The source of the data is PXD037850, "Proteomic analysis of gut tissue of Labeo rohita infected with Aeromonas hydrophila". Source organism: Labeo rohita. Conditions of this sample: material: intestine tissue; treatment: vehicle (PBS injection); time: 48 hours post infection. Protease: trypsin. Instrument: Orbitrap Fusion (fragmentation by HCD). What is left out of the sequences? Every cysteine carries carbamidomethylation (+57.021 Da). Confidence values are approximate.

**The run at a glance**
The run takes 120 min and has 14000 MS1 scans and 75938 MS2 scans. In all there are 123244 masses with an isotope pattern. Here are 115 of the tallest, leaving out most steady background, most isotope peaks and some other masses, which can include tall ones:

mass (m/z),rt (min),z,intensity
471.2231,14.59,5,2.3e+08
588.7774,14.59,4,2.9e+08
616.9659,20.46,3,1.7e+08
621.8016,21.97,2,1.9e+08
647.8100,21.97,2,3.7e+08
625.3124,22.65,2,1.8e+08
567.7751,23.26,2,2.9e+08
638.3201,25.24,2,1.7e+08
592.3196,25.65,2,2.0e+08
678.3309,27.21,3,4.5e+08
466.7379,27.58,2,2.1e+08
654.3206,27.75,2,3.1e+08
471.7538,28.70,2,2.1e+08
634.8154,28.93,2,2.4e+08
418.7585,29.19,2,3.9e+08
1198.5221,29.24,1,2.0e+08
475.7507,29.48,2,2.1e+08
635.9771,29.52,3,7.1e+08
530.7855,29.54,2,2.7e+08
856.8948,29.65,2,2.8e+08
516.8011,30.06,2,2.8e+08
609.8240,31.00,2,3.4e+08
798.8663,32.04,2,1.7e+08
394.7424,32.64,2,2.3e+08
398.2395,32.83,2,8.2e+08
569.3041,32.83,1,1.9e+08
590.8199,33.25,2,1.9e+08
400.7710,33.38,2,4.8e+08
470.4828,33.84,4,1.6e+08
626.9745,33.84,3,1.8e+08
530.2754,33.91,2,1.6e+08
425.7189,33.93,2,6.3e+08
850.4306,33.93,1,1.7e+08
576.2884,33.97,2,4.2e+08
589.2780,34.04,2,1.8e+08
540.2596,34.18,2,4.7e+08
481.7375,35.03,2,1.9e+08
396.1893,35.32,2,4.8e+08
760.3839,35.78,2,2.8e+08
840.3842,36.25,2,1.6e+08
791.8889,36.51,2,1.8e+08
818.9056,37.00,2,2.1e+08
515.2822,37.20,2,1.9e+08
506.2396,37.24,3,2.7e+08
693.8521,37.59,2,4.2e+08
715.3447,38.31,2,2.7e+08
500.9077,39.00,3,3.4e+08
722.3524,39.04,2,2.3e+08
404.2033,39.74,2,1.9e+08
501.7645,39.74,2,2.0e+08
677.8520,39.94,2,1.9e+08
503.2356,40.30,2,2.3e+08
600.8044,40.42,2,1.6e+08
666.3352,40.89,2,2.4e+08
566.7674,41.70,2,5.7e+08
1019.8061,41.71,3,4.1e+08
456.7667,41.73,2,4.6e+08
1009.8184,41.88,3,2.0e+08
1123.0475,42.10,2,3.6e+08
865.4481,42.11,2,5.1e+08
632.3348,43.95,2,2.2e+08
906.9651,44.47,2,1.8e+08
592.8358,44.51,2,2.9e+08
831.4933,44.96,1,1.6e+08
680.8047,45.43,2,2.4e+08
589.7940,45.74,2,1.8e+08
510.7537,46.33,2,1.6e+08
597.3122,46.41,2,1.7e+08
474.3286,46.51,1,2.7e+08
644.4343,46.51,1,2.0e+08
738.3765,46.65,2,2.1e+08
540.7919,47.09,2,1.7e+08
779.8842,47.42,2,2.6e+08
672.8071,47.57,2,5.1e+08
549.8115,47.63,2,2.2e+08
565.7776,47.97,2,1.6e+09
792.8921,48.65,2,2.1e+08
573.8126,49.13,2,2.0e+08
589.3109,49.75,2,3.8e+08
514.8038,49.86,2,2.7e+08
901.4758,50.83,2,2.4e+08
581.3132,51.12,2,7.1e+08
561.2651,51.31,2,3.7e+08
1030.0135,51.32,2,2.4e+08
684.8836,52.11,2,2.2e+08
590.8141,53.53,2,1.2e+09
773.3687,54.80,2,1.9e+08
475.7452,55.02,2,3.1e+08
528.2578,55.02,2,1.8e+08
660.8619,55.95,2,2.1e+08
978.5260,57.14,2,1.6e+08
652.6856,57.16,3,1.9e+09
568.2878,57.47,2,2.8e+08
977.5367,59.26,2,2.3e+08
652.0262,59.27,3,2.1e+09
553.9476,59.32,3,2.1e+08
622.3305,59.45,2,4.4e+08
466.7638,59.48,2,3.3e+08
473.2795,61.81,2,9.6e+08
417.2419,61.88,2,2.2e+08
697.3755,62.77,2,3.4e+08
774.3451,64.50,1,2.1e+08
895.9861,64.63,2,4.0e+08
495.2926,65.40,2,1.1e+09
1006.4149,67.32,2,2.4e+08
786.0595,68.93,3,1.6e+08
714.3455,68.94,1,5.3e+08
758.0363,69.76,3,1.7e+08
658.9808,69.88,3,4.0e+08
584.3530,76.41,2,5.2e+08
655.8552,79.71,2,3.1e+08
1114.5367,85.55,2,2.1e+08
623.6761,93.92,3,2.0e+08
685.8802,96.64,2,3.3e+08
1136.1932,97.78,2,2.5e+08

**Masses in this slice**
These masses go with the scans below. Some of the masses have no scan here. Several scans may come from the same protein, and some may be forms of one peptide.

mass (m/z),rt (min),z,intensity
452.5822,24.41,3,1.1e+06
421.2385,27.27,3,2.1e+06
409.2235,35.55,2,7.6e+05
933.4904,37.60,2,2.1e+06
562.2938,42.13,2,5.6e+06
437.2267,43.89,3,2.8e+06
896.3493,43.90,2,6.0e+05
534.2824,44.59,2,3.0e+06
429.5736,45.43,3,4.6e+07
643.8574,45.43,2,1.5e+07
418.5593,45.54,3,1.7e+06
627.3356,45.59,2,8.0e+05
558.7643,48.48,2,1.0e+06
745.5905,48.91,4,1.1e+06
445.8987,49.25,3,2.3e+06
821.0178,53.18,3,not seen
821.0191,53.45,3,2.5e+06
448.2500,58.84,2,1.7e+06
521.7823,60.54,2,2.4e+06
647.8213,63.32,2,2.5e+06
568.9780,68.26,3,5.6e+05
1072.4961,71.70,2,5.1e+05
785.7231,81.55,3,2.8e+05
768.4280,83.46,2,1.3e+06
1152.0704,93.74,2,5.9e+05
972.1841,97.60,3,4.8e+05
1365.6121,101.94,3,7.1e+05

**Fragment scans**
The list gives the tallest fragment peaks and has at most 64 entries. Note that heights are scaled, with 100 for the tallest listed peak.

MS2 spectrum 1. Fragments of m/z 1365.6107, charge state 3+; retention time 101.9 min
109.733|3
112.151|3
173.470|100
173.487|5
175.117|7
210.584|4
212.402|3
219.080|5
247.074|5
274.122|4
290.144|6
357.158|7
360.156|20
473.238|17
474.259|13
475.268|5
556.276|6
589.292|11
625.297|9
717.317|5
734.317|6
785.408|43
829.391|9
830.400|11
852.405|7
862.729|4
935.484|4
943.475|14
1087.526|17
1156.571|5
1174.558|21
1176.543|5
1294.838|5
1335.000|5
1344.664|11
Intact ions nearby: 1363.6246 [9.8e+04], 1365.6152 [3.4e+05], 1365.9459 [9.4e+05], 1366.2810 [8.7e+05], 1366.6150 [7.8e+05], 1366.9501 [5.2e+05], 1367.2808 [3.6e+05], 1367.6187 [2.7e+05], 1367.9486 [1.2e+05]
Call: DMILCTIPDSNPLLDYADYGCYCGLSGSGTPVDALDR - 90%
Peak assignments: {"y1": 175.117, "a2": 219.080, "b2": 247.074, "int(LC)": 274.122, "y2": 290.144, "b3": 360.156, "b4": 473.238, "y4": 474.259, "y5": 589.292, "b6": 734.317, "y7": 785.408, "b7-H2O": 829.391, "y9": 943.475, "y11": 1087.526, "y12": 1174.558, "y14": 1344.664}

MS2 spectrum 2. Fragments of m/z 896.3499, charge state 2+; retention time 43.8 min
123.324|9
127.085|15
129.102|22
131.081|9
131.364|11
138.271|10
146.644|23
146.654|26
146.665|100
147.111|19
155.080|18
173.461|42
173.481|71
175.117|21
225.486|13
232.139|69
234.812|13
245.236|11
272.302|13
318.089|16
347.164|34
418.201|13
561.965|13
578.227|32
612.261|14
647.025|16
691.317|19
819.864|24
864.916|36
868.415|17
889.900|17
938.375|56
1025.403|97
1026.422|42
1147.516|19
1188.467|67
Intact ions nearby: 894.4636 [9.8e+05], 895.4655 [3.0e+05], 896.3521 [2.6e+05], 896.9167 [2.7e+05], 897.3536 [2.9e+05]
Call: ASSDDQYSSCLCAN[+0.9840]GR - 99%
Peak assignments: {"a2": 131.081, "y1": 175.117, "y2": 232.139, "int(SDD)": 318.089, "y3": 347.164, "y4": 418.201, "y5": 578.227, "y6": 691.317, "y8": 938.375, "y9": 1025.403, "y10": 1188.467}

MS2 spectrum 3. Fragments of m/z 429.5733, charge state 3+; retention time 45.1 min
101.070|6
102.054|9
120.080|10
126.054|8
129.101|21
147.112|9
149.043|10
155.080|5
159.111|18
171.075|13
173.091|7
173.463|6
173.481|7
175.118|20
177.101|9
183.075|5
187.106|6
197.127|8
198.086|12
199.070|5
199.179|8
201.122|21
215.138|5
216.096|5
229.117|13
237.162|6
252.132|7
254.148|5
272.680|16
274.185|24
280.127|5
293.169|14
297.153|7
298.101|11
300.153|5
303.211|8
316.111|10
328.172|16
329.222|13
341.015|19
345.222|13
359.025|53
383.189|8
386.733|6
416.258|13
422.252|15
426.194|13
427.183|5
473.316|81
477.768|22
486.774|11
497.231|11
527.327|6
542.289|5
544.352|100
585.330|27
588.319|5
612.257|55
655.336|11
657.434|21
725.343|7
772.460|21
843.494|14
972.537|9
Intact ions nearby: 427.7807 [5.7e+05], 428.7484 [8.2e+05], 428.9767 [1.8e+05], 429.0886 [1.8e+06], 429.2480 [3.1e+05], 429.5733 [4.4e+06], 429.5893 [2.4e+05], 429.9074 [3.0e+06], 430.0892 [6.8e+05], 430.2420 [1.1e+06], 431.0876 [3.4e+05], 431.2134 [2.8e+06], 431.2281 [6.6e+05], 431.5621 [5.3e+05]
Call: unassigned

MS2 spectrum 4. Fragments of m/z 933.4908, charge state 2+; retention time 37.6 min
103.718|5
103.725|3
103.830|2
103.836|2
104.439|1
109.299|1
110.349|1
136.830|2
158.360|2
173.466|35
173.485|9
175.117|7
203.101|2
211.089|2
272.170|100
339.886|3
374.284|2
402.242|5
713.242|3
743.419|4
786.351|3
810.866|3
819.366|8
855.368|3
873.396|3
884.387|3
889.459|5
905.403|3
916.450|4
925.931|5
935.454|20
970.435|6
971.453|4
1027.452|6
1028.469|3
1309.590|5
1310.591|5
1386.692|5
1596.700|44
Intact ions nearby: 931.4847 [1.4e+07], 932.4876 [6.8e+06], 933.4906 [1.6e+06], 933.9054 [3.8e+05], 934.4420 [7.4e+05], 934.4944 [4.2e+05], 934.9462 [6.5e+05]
Call: no peptide assigned

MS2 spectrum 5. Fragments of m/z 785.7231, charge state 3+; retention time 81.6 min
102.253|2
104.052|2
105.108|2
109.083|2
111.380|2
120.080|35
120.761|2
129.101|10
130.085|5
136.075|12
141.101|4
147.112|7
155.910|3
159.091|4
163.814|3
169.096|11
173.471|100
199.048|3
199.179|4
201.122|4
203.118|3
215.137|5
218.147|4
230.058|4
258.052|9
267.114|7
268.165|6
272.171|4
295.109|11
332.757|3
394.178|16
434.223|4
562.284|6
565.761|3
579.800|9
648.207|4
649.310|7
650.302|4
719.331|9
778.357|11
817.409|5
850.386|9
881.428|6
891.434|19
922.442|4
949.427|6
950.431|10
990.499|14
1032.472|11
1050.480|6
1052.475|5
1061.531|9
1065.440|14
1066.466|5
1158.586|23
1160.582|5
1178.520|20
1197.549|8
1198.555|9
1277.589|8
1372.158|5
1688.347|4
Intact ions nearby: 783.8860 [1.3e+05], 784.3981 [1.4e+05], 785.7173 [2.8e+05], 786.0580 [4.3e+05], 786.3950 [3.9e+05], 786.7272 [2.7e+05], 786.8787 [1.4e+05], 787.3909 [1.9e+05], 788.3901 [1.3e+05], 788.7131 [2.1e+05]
Call: KDSGPSFMVTFPAVIESQSEAK - 99%
Peak assignments: {"imm M": 104.052, "imm F": 120.080, "y1-H2O": 129.101, "y1-NH3": 130.085, "y1": 147.112, "y2-NH3": 201.122, "y2": 218.147, "int(PAV)": 268.165, "y4": 434.223, "y5": 562.284, "y11^2+": 579.800, "y6": 649.310, "b7": 719.331, "y7": 778.357, "b8": 850.386, "y8": 891.434, "b9": 949.427, "y9": 990.499, "b10-H2O": 1032.472, "b10": 1050.480, "y10": 1061.531, "y11": 1158.586, "b11": 1197.549, "b11 isotope": 1198.555, "b12-NH3": 1277.589}

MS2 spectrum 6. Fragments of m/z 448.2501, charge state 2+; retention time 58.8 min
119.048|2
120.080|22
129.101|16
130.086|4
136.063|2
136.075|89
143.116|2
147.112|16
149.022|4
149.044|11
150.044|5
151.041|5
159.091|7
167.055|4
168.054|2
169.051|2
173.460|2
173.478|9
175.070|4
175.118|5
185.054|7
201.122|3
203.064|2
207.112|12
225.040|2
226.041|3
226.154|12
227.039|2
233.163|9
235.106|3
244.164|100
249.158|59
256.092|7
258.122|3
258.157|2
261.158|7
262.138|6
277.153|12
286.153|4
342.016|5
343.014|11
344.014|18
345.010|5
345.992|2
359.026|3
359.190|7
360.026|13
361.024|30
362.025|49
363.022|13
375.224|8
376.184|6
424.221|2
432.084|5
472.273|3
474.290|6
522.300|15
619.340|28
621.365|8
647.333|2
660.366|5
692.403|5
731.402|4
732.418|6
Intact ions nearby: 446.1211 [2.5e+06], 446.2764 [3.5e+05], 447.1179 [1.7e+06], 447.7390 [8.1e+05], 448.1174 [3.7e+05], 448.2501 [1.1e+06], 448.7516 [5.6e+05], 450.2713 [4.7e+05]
Call: YIFIDPK - 99%
Peak assignments: {"imm F": 120.080, "y1-H2O": 129.101, "y1-NH3": 130.086, "imm Y": 136.075, "y1": 147.112, "y2-H2O": 226.154, "int(IF-CO)": 233.163, "y2": 244.164, "a2": 249.158, "int(IF)": 261.158, "b2": 277.153, "y3": 359.190, "int(FID)": 376.184, "b3": 424.221, "y4": 472.273, "y5": 619.340, "y6": 732.418}

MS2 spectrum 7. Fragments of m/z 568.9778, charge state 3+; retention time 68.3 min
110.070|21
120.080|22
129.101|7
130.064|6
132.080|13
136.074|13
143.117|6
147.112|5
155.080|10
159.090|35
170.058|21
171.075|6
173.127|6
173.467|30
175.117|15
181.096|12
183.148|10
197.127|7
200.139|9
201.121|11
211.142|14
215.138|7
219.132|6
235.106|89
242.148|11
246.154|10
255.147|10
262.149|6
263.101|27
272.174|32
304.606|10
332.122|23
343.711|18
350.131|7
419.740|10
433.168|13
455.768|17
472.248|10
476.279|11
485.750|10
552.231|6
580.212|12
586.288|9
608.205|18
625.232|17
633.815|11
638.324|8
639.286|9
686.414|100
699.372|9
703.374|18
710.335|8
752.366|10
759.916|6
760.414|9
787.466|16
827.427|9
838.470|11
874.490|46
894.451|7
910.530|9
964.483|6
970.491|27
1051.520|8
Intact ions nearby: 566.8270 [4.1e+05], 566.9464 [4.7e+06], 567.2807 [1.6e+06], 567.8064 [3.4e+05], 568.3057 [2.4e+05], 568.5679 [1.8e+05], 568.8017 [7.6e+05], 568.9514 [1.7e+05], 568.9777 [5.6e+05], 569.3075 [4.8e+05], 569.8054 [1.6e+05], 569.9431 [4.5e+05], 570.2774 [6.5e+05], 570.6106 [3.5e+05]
Call: WILQLSHQLNPEAR - 99%
Peak assignments: {"imm H": 110.070, "imm W": 159.090, "y1": 175.117, "y2": 246.154, "a2": 272.174, "y4": 472.248, "y5": 586.288, "y11-NH3^2+": 638.324, "y6": 699.372, "y12^2+": 703.374, "y13^2+": 759.916, "y13^2+ isotope": 760.414, "y7": 827.427, "y8": 964.483, "y9": 1051.520}

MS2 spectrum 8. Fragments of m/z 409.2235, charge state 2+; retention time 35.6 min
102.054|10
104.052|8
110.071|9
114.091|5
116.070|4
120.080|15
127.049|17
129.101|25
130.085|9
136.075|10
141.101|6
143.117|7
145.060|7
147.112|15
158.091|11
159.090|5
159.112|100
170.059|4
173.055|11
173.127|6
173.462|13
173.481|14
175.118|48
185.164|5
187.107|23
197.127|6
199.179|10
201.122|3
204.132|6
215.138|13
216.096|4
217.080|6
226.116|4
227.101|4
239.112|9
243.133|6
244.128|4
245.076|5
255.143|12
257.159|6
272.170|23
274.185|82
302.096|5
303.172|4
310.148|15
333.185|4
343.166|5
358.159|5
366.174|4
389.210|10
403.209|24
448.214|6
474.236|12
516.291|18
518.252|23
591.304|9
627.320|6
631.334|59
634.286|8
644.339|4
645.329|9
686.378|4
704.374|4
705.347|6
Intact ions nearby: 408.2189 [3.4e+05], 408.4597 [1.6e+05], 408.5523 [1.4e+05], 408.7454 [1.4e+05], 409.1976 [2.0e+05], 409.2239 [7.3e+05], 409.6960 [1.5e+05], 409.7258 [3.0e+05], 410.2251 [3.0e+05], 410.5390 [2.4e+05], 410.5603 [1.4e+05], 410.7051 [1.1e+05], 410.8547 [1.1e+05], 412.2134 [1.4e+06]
Call: SVIEDVR - 90%
Peak assignments: {"imm E": 102.054, "y1-NH3": 158.091, "a2": 159.112, "y1": 175.118, "b2": 187.107, "int(IE-CO)": 215.138, "int(ED-CO)": 217.080, "int(IE)": 243.133, "int(ED)": 245.076, "y2-NH3": 257.159, "y2": 274.185, "int(IED)": 358.159, "y3": 389.210, "y4": 518.252, "y5": 631.334}

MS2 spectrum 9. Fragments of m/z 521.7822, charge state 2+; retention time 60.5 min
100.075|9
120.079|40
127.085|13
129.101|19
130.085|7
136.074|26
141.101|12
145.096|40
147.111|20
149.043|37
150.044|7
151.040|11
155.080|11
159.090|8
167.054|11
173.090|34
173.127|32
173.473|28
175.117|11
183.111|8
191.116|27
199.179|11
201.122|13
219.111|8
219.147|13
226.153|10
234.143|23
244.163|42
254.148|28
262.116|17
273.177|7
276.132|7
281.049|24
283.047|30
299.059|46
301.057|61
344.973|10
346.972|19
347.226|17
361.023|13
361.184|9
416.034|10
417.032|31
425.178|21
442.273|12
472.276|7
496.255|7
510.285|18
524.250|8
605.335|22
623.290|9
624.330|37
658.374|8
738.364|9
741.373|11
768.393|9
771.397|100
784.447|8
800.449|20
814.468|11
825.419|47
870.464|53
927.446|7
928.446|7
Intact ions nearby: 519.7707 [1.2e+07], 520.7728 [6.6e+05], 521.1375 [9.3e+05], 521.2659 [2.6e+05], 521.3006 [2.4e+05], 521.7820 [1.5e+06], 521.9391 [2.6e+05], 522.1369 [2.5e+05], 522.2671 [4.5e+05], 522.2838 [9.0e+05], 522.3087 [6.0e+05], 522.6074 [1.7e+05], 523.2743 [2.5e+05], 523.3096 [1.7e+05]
Call: ATVFNYLSK - 99%
Peak assignments: {"imm F": 120.079, "y1-H2O": 129.101, "y1-NH3": 130.085, "imm Y": 136.074, "a2": 145.096, "y1": 147.111, "b2-H2O": 155.080, "b2": 173.090, "y2": 234.143, "a3": 244.163, "b3-H2O": 254.148, "y3": 347.226, "int(VFN)": 361.184, "int(FNY)": 425.178, "y4": 510.285, "int(VFNY)": 524.250, "y5": 624.330, "y6": 771.397, "y7": 870.464}

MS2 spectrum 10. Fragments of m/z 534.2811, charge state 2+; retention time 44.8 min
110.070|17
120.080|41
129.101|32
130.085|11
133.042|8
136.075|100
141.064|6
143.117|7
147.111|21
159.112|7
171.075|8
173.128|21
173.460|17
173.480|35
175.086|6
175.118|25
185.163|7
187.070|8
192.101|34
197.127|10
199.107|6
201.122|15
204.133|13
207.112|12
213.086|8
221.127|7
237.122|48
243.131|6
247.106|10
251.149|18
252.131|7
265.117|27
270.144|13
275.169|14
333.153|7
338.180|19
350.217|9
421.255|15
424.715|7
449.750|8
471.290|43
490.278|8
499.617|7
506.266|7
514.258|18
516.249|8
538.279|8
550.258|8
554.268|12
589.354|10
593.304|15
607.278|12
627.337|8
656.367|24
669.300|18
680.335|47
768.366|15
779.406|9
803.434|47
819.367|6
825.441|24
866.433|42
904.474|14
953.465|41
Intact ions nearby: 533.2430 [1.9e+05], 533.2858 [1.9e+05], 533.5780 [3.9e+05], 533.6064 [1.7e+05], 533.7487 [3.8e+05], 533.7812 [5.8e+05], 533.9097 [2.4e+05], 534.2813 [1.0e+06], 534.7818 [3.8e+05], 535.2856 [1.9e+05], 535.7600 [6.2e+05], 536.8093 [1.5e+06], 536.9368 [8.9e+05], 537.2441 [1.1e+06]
Call: YTFGQPVAGK - 99%
Peak assignments: {"imm F": 120.080, "y1-H2O": 129.101, "y1-NH3": 130.085, "imm Y": 136.075, "y1": 147.111, "y2": 204.133, "a2": 237.122, "b2-H2O": 247.106, "b2": 265.117, "y3": 275.169, "int(FGQ)": 333.153, "y5": 471.290, "y7": 656.367, "y8": 803.434, "y9": 904.474}
Likely interfering peptide: ISSVSSMSLR (2+), giving y1 175.118, b2 201.122, y5 593.304, y6 680.335, y7 779.406, y8 866.433, y9 953.465

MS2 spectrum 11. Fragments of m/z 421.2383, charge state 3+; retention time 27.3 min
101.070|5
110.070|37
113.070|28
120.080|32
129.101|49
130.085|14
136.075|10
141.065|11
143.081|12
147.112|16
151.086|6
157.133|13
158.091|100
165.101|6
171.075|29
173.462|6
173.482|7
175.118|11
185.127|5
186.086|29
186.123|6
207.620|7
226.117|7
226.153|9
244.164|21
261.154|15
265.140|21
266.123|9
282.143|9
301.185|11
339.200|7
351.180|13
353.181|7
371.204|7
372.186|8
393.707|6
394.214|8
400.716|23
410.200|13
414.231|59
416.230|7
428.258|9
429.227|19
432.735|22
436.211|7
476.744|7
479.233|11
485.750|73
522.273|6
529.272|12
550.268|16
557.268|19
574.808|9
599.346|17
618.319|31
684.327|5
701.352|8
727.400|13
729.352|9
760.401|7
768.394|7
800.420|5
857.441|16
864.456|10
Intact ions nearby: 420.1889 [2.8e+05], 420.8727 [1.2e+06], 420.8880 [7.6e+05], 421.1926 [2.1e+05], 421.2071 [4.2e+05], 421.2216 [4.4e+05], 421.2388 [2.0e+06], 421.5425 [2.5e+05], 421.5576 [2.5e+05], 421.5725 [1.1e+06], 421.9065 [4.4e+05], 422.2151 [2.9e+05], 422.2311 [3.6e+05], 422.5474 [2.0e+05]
Call: LANVHGAPLQNK - 99%
Peak assignments: {"imm Q": 101.070, "imm H": 110.070, "y1-H2O": 129.101, "y1-NH3": 130.085, "y1": 147.112, "a2": 157.133, "b2": 185.127, "y2": 261.154, "b3-NH3": 282.143, "y3-NH3": 372.186, "y8^2+": 432.735, "y11^2+": 574.808, "y5": 599.346, "y7": 727.400, "b8": 760.401, "y8": 864.456}

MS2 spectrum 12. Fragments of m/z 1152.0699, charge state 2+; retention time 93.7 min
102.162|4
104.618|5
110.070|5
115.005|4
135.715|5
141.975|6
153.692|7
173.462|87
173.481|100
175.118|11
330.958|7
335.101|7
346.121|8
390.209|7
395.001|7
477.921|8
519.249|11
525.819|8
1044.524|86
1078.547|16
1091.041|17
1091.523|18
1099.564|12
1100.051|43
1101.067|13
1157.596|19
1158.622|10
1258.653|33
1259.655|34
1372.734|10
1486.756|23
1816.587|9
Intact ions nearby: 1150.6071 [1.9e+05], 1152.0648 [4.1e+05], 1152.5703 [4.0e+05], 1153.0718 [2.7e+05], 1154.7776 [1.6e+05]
Call: GDSLSEEVDLTLPTDVIEGSAR - 90%
Peak assignments: {"y1": 175.118, "int(SEE)": 346.121, "y4": 390.209, "y5": 519.249, "y10": 1044.524, "y11": 1157.596, "y12": 1258.653, "y12 isotope": 1259.655, "y14": 1486.756}

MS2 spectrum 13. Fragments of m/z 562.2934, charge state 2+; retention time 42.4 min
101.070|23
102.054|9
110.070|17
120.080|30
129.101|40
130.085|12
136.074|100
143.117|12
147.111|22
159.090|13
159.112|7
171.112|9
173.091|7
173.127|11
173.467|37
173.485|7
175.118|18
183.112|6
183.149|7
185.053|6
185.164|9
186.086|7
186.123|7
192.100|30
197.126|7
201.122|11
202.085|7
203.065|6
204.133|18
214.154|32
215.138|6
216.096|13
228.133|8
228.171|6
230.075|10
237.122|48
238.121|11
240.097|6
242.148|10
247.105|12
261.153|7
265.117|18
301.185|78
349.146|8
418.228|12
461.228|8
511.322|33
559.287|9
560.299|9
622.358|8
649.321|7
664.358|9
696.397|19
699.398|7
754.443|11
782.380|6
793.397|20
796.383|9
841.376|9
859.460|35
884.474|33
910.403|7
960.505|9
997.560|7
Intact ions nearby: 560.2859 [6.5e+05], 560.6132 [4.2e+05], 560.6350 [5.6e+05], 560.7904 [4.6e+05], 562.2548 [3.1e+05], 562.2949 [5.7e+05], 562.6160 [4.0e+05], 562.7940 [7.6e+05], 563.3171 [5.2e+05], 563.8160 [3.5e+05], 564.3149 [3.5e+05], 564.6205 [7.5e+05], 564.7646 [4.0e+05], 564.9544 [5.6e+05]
Call: YTYGQPLPGK - 99%
Peak assignments: {"imm Q": 101.070, "y1-H2O": 129.101, "y1-NH3": 130.085, "imm Y": 136.074, "y1": 147.111, "y2-H2O": 186.123, "y2": 204.133, "a2": 237.122, "b2-H2O": 247.105, "b2": 265.117, "y3": 301.185, "int(YGQ)": 349.146, "y5": 511.322, "y6-NH3": 622.358, "y7": 696.397, "y8": 859.460, "y9": 960.505}

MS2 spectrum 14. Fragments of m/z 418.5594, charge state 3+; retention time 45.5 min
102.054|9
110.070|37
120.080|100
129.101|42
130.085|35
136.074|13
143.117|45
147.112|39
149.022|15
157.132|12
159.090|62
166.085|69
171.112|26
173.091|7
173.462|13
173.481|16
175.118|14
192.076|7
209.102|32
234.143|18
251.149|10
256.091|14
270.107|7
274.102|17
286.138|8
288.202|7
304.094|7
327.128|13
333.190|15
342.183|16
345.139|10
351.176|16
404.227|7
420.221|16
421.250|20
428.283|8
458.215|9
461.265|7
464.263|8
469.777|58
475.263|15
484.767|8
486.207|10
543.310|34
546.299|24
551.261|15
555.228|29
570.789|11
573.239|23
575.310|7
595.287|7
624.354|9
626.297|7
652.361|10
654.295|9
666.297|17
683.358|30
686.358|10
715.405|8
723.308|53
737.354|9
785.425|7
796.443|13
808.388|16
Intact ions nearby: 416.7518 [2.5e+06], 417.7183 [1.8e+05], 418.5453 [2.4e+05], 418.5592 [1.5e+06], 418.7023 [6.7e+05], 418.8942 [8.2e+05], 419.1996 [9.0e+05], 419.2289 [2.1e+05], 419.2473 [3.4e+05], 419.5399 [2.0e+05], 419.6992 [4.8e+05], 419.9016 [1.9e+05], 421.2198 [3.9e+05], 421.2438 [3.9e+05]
Call: LGDTALHAAAWK - 99%
Peak assignments: {"imm H": 110.070, "y1-H2O": 129.101, "y1-NH3": 130.085, "a2": 143.117, "y1": 147.112, "imm W": 159.090, "b2": 171.112, "int(GDT-H2O)": 256.091, "int(GDT)": 274.102, "b3": 286.138, "y2": 333.190, "y6^2+": 342.183, "int(GDTA)": 345.139, "int(HAAA)": 351.176, "y3": 404.227, "y4": 475.263, "y9^2+": 484.767, "y5": 546.299, "y11^2+": 570.789, "y6": 683.358, "y7": 796.443}

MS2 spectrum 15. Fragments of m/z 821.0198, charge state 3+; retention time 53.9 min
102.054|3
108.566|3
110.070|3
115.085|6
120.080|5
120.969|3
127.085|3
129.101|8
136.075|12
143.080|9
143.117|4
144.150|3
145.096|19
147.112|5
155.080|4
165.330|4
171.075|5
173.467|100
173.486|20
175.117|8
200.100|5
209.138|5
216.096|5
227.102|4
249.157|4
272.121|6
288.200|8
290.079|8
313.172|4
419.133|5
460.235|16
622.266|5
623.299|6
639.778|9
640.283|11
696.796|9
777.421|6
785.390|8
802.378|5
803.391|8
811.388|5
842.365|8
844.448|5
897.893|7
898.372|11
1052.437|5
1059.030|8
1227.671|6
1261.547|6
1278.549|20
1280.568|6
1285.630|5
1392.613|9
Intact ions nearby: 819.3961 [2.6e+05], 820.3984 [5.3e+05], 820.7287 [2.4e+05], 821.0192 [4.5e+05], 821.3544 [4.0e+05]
Call: AAECFAQAGYNPEYEHYPSEK - 90%
Peak assignments: {"imm E": 102.054, "imm H": 110.070, "a2": 115.085, "imm F": 120.080, "y1-H2O": 129.101, "imm Y": 136.075, "b2": 143.080, "y1": 147.112, "b3": 272.121, "y4": 460.235, "y5": 623.299, "y10^2+": 639.778, "y10^2+ isotope": 640.283, "y11^2+": 696.796, "y14^2+": 842.365, "y10": 1278.549}

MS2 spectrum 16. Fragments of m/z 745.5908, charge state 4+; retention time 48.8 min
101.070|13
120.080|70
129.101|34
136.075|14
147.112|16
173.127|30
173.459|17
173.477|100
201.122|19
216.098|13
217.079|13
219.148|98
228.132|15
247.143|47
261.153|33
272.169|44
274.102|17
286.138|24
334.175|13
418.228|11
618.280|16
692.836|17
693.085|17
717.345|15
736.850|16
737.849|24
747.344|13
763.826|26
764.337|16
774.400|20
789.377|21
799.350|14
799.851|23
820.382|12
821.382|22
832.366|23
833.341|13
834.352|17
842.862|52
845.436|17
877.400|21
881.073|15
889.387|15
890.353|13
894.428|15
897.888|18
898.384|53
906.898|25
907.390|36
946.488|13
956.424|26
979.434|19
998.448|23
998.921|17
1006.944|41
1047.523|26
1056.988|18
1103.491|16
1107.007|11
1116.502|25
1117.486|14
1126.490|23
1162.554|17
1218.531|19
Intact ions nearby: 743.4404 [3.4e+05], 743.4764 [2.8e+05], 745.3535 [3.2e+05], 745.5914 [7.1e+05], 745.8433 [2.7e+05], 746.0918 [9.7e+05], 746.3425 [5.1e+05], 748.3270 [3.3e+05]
Call: VFSSDGSSTVTVQSAGDTHHFDVNQDNK - 99%
Peak assignments: {"imm Q": 101.070, "imm F": 120.080, "y1-H2O": 129.101, "y1": 147.112, "int(TV-CO)": 173.127, "int(TV)": 201.122, "int(QS)": 216.098, "int(DT)": 217.079, "a2": 219.148, "int(VQ)": 228.132, "b2": 247.143, "y2": 261.153, "int(GDT)": 274.102, "b3": 334.175, "y5": 618.280, "y6": 717.345, "y13^2+": 763.826, "y14^2+": 799.350, "y14^2+ isotope": 799.851, "y7": 832.366, "y15-NH3^2+": 834.352, "y15^2+": 842.862, "y16-H2O^2+": 897.888, "y16-NH3^2+": 898.384, "y16^2+": 906.898, "y17^2+": 956.424, "y8": 979.434, "y18-NH3^2+": 998.448, "y18^2+": 1006.944, "y20^2+": 1107.007, "y9": 1116.502}

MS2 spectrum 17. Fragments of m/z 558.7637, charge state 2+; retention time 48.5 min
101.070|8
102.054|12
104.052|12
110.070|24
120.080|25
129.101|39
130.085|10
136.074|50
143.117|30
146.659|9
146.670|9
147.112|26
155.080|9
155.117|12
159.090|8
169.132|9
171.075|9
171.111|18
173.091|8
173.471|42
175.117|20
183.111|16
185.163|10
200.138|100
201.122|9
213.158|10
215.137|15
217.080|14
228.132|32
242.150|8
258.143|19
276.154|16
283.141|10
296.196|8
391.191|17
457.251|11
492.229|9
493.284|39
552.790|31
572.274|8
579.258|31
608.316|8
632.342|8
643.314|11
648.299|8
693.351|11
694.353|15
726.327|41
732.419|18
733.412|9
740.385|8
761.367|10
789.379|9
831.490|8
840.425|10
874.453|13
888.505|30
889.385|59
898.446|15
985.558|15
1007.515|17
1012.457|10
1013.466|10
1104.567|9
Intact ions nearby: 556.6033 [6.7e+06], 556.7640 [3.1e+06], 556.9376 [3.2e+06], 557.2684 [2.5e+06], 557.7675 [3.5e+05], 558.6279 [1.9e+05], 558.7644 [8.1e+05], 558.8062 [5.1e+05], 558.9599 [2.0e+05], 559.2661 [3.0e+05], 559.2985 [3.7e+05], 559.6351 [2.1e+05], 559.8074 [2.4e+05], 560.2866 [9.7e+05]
Call: NLYFSTDEK - 99%
Peak assignments: {"imm E": 102.054, "imm F": 120.080, "y1-H2O": 129.101, "y1-NH3": 130.085, "imm Y": 136.074, "y1": 147.112, "a2": 200.138, "b2": 228.132, "y2-H2O": 258.143, "y2": 276.154, "b3": 391.191, "y4": 492.229, "y5": 579.258, "y6": 726.327, "y7": 889.385}

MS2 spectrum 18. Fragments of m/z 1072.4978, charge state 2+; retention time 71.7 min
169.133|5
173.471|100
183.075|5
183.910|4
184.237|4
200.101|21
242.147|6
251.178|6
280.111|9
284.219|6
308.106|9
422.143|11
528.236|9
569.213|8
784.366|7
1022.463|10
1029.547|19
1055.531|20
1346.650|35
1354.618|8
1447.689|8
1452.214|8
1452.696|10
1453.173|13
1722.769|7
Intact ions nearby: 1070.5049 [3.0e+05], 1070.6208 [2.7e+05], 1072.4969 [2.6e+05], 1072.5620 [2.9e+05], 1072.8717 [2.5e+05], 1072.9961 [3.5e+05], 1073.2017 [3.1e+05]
Call: CFNFQTPQVEAESVQTMK - 90%
Peak assignments: {"a2": 280.111, "b2": 308.106, "b3": 422.143, "b4": 569.213, "y9": 1022.463, "y12": 1346.650, "y13": 1447.689}

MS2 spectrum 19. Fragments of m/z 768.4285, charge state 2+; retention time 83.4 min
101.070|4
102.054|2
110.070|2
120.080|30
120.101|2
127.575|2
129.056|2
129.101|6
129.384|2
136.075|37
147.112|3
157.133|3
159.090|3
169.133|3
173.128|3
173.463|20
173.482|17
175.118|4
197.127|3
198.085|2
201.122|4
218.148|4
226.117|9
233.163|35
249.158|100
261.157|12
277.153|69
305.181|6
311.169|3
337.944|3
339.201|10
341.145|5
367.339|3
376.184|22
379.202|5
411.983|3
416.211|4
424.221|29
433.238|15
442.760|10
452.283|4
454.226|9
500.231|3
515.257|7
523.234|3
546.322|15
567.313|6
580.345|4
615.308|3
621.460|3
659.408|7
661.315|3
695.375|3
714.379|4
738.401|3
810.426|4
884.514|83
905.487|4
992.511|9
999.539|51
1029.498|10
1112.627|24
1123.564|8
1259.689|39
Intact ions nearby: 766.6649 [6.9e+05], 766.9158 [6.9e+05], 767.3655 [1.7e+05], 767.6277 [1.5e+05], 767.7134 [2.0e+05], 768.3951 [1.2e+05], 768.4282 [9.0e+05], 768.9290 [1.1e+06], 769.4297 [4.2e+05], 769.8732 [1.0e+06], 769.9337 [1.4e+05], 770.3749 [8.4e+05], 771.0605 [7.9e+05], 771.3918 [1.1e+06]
Call: YIFIDPQIIQSAK - 99%
Peak assignments: {"imm Q": 101.070, "imm F": 120.080, "y1-H2O": 129.101, "imm Y": 136.075, "y1": 147.112, "y2-NH3": 201.122, "y2": 218.148, "int(PQ)": 226.117, "int(IF-CO)": 233.163, "a2": 249.158, "int(IF)": 261.157, "b2": 277.153, "y3": 305.181, "int(PQI)": 339.201, "int(DPQ)": 341.145, "int(FID)": 376.184, "y4-NH3": 416.211, "b3": 424.221, "y4": 433.238, "y8^2+": 442.760, "int(PQII)": 452.283, "int(IDPQ)": 454.226, "y5": 546.322, "int(PQIIQ)": 580.345, "y6": 659.408, "y8": 884.514, "y9": 999.539, "y10": 1112.627, "y11": 1259.689}

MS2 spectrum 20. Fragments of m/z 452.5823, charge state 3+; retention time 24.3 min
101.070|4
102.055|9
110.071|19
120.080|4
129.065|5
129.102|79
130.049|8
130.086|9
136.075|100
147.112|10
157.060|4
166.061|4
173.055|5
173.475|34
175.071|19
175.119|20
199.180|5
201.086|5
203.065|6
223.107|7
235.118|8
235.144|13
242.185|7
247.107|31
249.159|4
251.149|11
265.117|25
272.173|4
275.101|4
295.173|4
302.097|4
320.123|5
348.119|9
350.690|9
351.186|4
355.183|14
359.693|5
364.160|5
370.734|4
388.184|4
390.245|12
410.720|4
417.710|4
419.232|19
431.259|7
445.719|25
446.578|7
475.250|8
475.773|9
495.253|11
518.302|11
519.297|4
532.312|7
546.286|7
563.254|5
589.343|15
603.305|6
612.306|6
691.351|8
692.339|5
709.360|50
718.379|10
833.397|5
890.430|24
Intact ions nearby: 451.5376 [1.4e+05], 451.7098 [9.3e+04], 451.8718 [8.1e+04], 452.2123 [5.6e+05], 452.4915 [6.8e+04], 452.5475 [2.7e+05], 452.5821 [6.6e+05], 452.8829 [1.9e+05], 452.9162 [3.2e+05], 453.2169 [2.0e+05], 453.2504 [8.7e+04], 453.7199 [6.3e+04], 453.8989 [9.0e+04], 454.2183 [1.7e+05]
Call: EYILKPHEAQK - 99%
Peak assignments: {"imm Q": 101.070, "a1": 102.055, "imm H": 110.071, "y1-H2O": 129.102, "y1-NH3": 130.086, "imm Y": 136.075, "y1": 147.112, "a2": 265.117, "b2-H2O": 275.101, "y6^2+": 355.183, "int(PHE)": 364.160, "b3-H2O": 388.184, "y7-NH3^2+": 410.720, "y7^2+": 419.232, "p-H2O^3+": 446.578, "y4": 475.250, "y8^2+": 475.773, "y9^2+": 532.312, "int(PHEAQ)": 563.254, "y5": 612.306, "y6-H2O": 691.351, "y6-NH3": 692.339, "y6": 709.360}

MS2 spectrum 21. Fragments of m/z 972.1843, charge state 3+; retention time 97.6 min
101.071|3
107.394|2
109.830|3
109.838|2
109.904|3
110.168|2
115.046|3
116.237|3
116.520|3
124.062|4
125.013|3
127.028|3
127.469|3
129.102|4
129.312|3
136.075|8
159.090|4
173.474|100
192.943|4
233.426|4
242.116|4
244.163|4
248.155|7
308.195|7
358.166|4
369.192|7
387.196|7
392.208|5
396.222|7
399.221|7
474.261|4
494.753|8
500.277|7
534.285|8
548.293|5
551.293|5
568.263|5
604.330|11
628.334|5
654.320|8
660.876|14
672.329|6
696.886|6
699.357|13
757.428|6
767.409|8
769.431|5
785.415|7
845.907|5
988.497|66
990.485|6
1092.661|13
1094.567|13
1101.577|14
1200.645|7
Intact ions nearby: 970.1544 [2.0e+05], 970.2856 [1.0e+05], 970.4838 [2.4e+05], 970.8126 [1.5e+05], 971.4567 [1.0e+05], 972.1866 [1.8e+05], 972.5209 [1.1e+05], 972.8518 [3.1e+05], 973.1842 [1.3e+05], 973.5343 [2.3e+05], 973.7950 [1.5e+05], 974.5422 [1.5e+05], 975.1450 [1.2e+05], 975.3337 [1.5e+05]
Call: LSAGADLAPAVQILAYCVLPSGNVAAGSTK - 90%
Peak assignments: {"imm Q": 101.071, "y1-H2O": 129.102, "imm Y": 136.075, "y3-H2O^2+": 159.090, "a3": 244.163, "y2": 248.155, "int(SGNV)": 358.166, "y4": 392.208, "int(PAVQ)": 396.222, "y11^2+": 494.753, "y6": 534.285, "y12^2+": 551.293, "b7": 628.334, "y14-NH3^2+": 672.329, "b8": 699.357, "y17-NH3^2+": 845.907, "y11": 988.497, "b12": 1094.567, "y12": 1101.577, "y13": 1200.645}

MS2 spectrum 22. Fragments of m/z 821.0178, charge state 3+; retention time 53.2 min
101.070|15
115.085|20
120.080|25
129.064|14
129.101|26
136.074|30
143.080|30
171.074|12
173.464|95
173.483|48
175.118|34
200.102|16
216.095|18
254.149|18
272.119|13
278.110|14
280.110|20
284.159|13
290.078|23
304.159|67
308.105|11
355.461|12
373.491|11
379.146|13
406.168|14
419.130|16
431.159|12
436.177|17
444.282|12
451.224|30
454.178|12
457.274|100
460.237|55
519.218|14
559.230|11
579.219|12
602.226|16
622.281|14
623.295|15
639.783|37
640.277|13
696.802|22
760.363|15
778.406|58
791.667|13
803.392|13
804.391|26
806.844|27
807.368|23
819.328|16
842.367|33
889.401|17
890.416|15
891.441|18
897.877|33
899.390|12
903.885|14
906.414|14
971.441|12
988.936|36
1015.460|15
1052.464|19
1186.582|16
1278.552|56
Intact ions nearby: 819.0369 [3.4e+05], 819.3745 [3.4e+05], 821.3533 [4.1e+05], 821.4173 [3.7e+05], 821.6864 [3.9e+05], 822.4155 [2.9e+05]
The same precursor as scan 15. Shared peaks include scan 15's b2, b3, y4, y5, y10, y10^2+, y11^2+ and y14^2+.
Call: AAECFAQAGYNPEYEHYPSEK - 99%
Peak assignments: {"imm Q": 101.070, "a2": 115.085, "imm F": 120.080, "y1-H2O": 129.101, "imm Y": 136.074, "b2": 143.080, "b3": 272.119, "int(AGYN)": 406.168, "y4": 460.237, "b5": 579.219, "y5": 623.295, "y10^2+": 639.783, "y11^2+": 696.802, "y6": 760.363, "y13^2+": 806.844, "int(PEYEHY)": 819.328, "y14^2+": 842.367, "y7": 889.401, "y15-NH3^2+": 897.877, "y17^2+": 1015.460, "y8": 1052.464, "y10": 1278.552}

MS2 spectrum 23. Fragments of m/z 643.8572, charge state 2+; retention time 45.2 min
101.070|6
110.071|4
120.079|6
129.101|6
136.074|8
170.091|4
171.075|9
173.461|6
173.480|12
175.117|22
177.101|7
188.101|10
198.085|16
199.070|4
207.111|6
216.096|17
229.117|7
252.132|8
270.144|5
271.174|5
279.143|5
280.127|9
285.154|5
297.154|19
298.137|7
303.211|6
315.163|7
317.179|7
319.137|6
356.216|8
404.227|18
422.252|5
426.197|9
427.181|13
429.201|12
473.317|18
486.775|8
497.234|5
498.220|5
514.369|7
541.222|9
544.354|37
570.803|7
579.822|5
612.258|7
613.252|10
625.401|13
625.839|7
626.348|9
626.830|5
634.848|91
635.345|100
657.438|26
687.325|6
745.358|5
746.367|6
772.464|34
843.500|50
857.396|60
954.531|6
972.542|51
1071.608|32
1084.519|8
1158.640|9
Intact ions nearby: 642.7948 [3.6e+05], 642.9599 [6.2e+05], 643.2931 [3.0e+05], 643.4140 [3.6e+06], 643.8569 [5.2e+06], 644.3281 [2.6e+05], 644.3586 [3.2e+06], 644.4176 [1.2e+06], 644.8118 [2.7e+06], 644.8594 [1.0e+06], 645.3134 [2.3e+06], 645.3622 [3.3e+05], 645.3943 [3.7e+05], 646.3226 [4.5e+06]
Call: no confident match

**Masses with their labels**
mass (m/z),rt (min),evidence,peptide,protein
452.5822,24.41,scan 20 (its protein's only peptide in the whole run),EYILKPHEAQK,HIG1 domain family member mitochondrial-like protein (A0A498M182) (rests on one peptide)
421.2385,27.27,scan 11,LANVHGAPLQNK,Alpha-2-macroglobulin (A0ABQ8M032)
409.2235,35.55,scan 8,SVIEDVR,a variant or close relative of Alpha-2-macroglobulin (A0ABQ8M032)
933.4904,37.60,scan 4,unassigned,-
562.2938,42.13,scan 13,YTYGQPLPGK,a variant or close relative of Alpha-2-macroglobulin (A0ABQ8M032)
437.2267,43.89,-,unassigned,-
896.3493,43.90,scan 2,ASSDDQYSSCLCAN[+0.9840]GR,Alpha-2-macroglobulin (A0ABQ8M032)
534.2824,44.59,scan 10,YTFGQPVAGK,Alpha-2-macroglobulin (A0ABQ8M032)
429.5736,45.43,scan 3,unassigned,-
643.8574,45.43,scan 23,unassigned,-
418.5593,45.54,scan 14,LGDTALHAAAWK,Osteoclast-stimulating factor 1 (A0A498MRW3)
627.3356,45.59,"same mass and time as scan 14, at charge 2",LGDTALHAAAWK,Osteoclast-stimulating factor 1 (A0A498MRW3)
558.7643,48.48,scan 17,NLYFSTDEK,Alpha-2-macroglobulin (A0ABQ8M032)
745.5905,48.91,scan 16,VFSSDGSSTVTVQSAGDTHHFDVNQDNK,Alpha-2-macroglobulin (A0ABQ8M032)
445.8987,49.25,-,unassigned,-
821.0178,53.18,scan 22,AAECFAQAGYNPEYEHYPSEK,Phospholipase A2 (A0A498LK73)
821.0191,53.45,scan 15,AAECFAQAGYNPEYEHYPSEK,Phospholipase A2 (A0A498LK73)
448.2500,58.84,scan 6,YIFIDPK,Alpha-2-macroglobulin (A0ABQ8M032)
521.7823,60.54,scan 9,ATVFNYLSK,Alpha-2-macroglobulin (A0ABQ8M032)
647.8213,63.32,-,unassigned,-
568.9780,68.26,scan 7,WILQLSHQLNPEAR,Alpha-2-macroglobulin (A0ABQ8M032)
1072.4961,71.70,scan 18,CFNFQTPQVEAESVQTMK,Alpha-2-macroglobulin (A0ABQ8M032)
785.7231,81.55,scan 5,KDSGPSFMVTFPAVIESQSEAK,Alpha-2-macroglobulin (A0ABQ8M032)
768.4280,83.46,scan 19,YIFIDPQIIQSAK,a variant or close relative of Alpha-2-macroglobulin (A0ABQ8M032)
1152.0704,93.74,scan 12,GDSLSEEVDLTLPTDVIEGSAR,a variant or close relative of Alpha-2-macroglobulin (A0ABQ8M032)
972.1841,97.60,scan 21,LSAGADLAPAVQILAYCVLPSGNVAAGSTK,a variant or close relative of Alpha-2-macroglobulin (A0ABQ8M032)
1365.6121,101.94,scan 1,DMILCTIPDSNPLLDYADYGCYCGLSGSGTPVDALDR,Phospholipase A2 (A0A498LK73)

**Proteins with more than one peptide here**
- Scans 1, 15 and 22: 2 peptides of Phospholipase A2 (ROHU_012488, A0A498LK73). These scans cover residues 31-67 and 129-149 of its 150 residues.
- Scans 2, 5, 6, 7, 8, 9, 10, 11, 12, 13, 16, 17, 18, 19 and 21: 15 peptides of Alpha-2-macroglobulin (H4Q32_013074, A0ABQ8M032) or of its close relatives.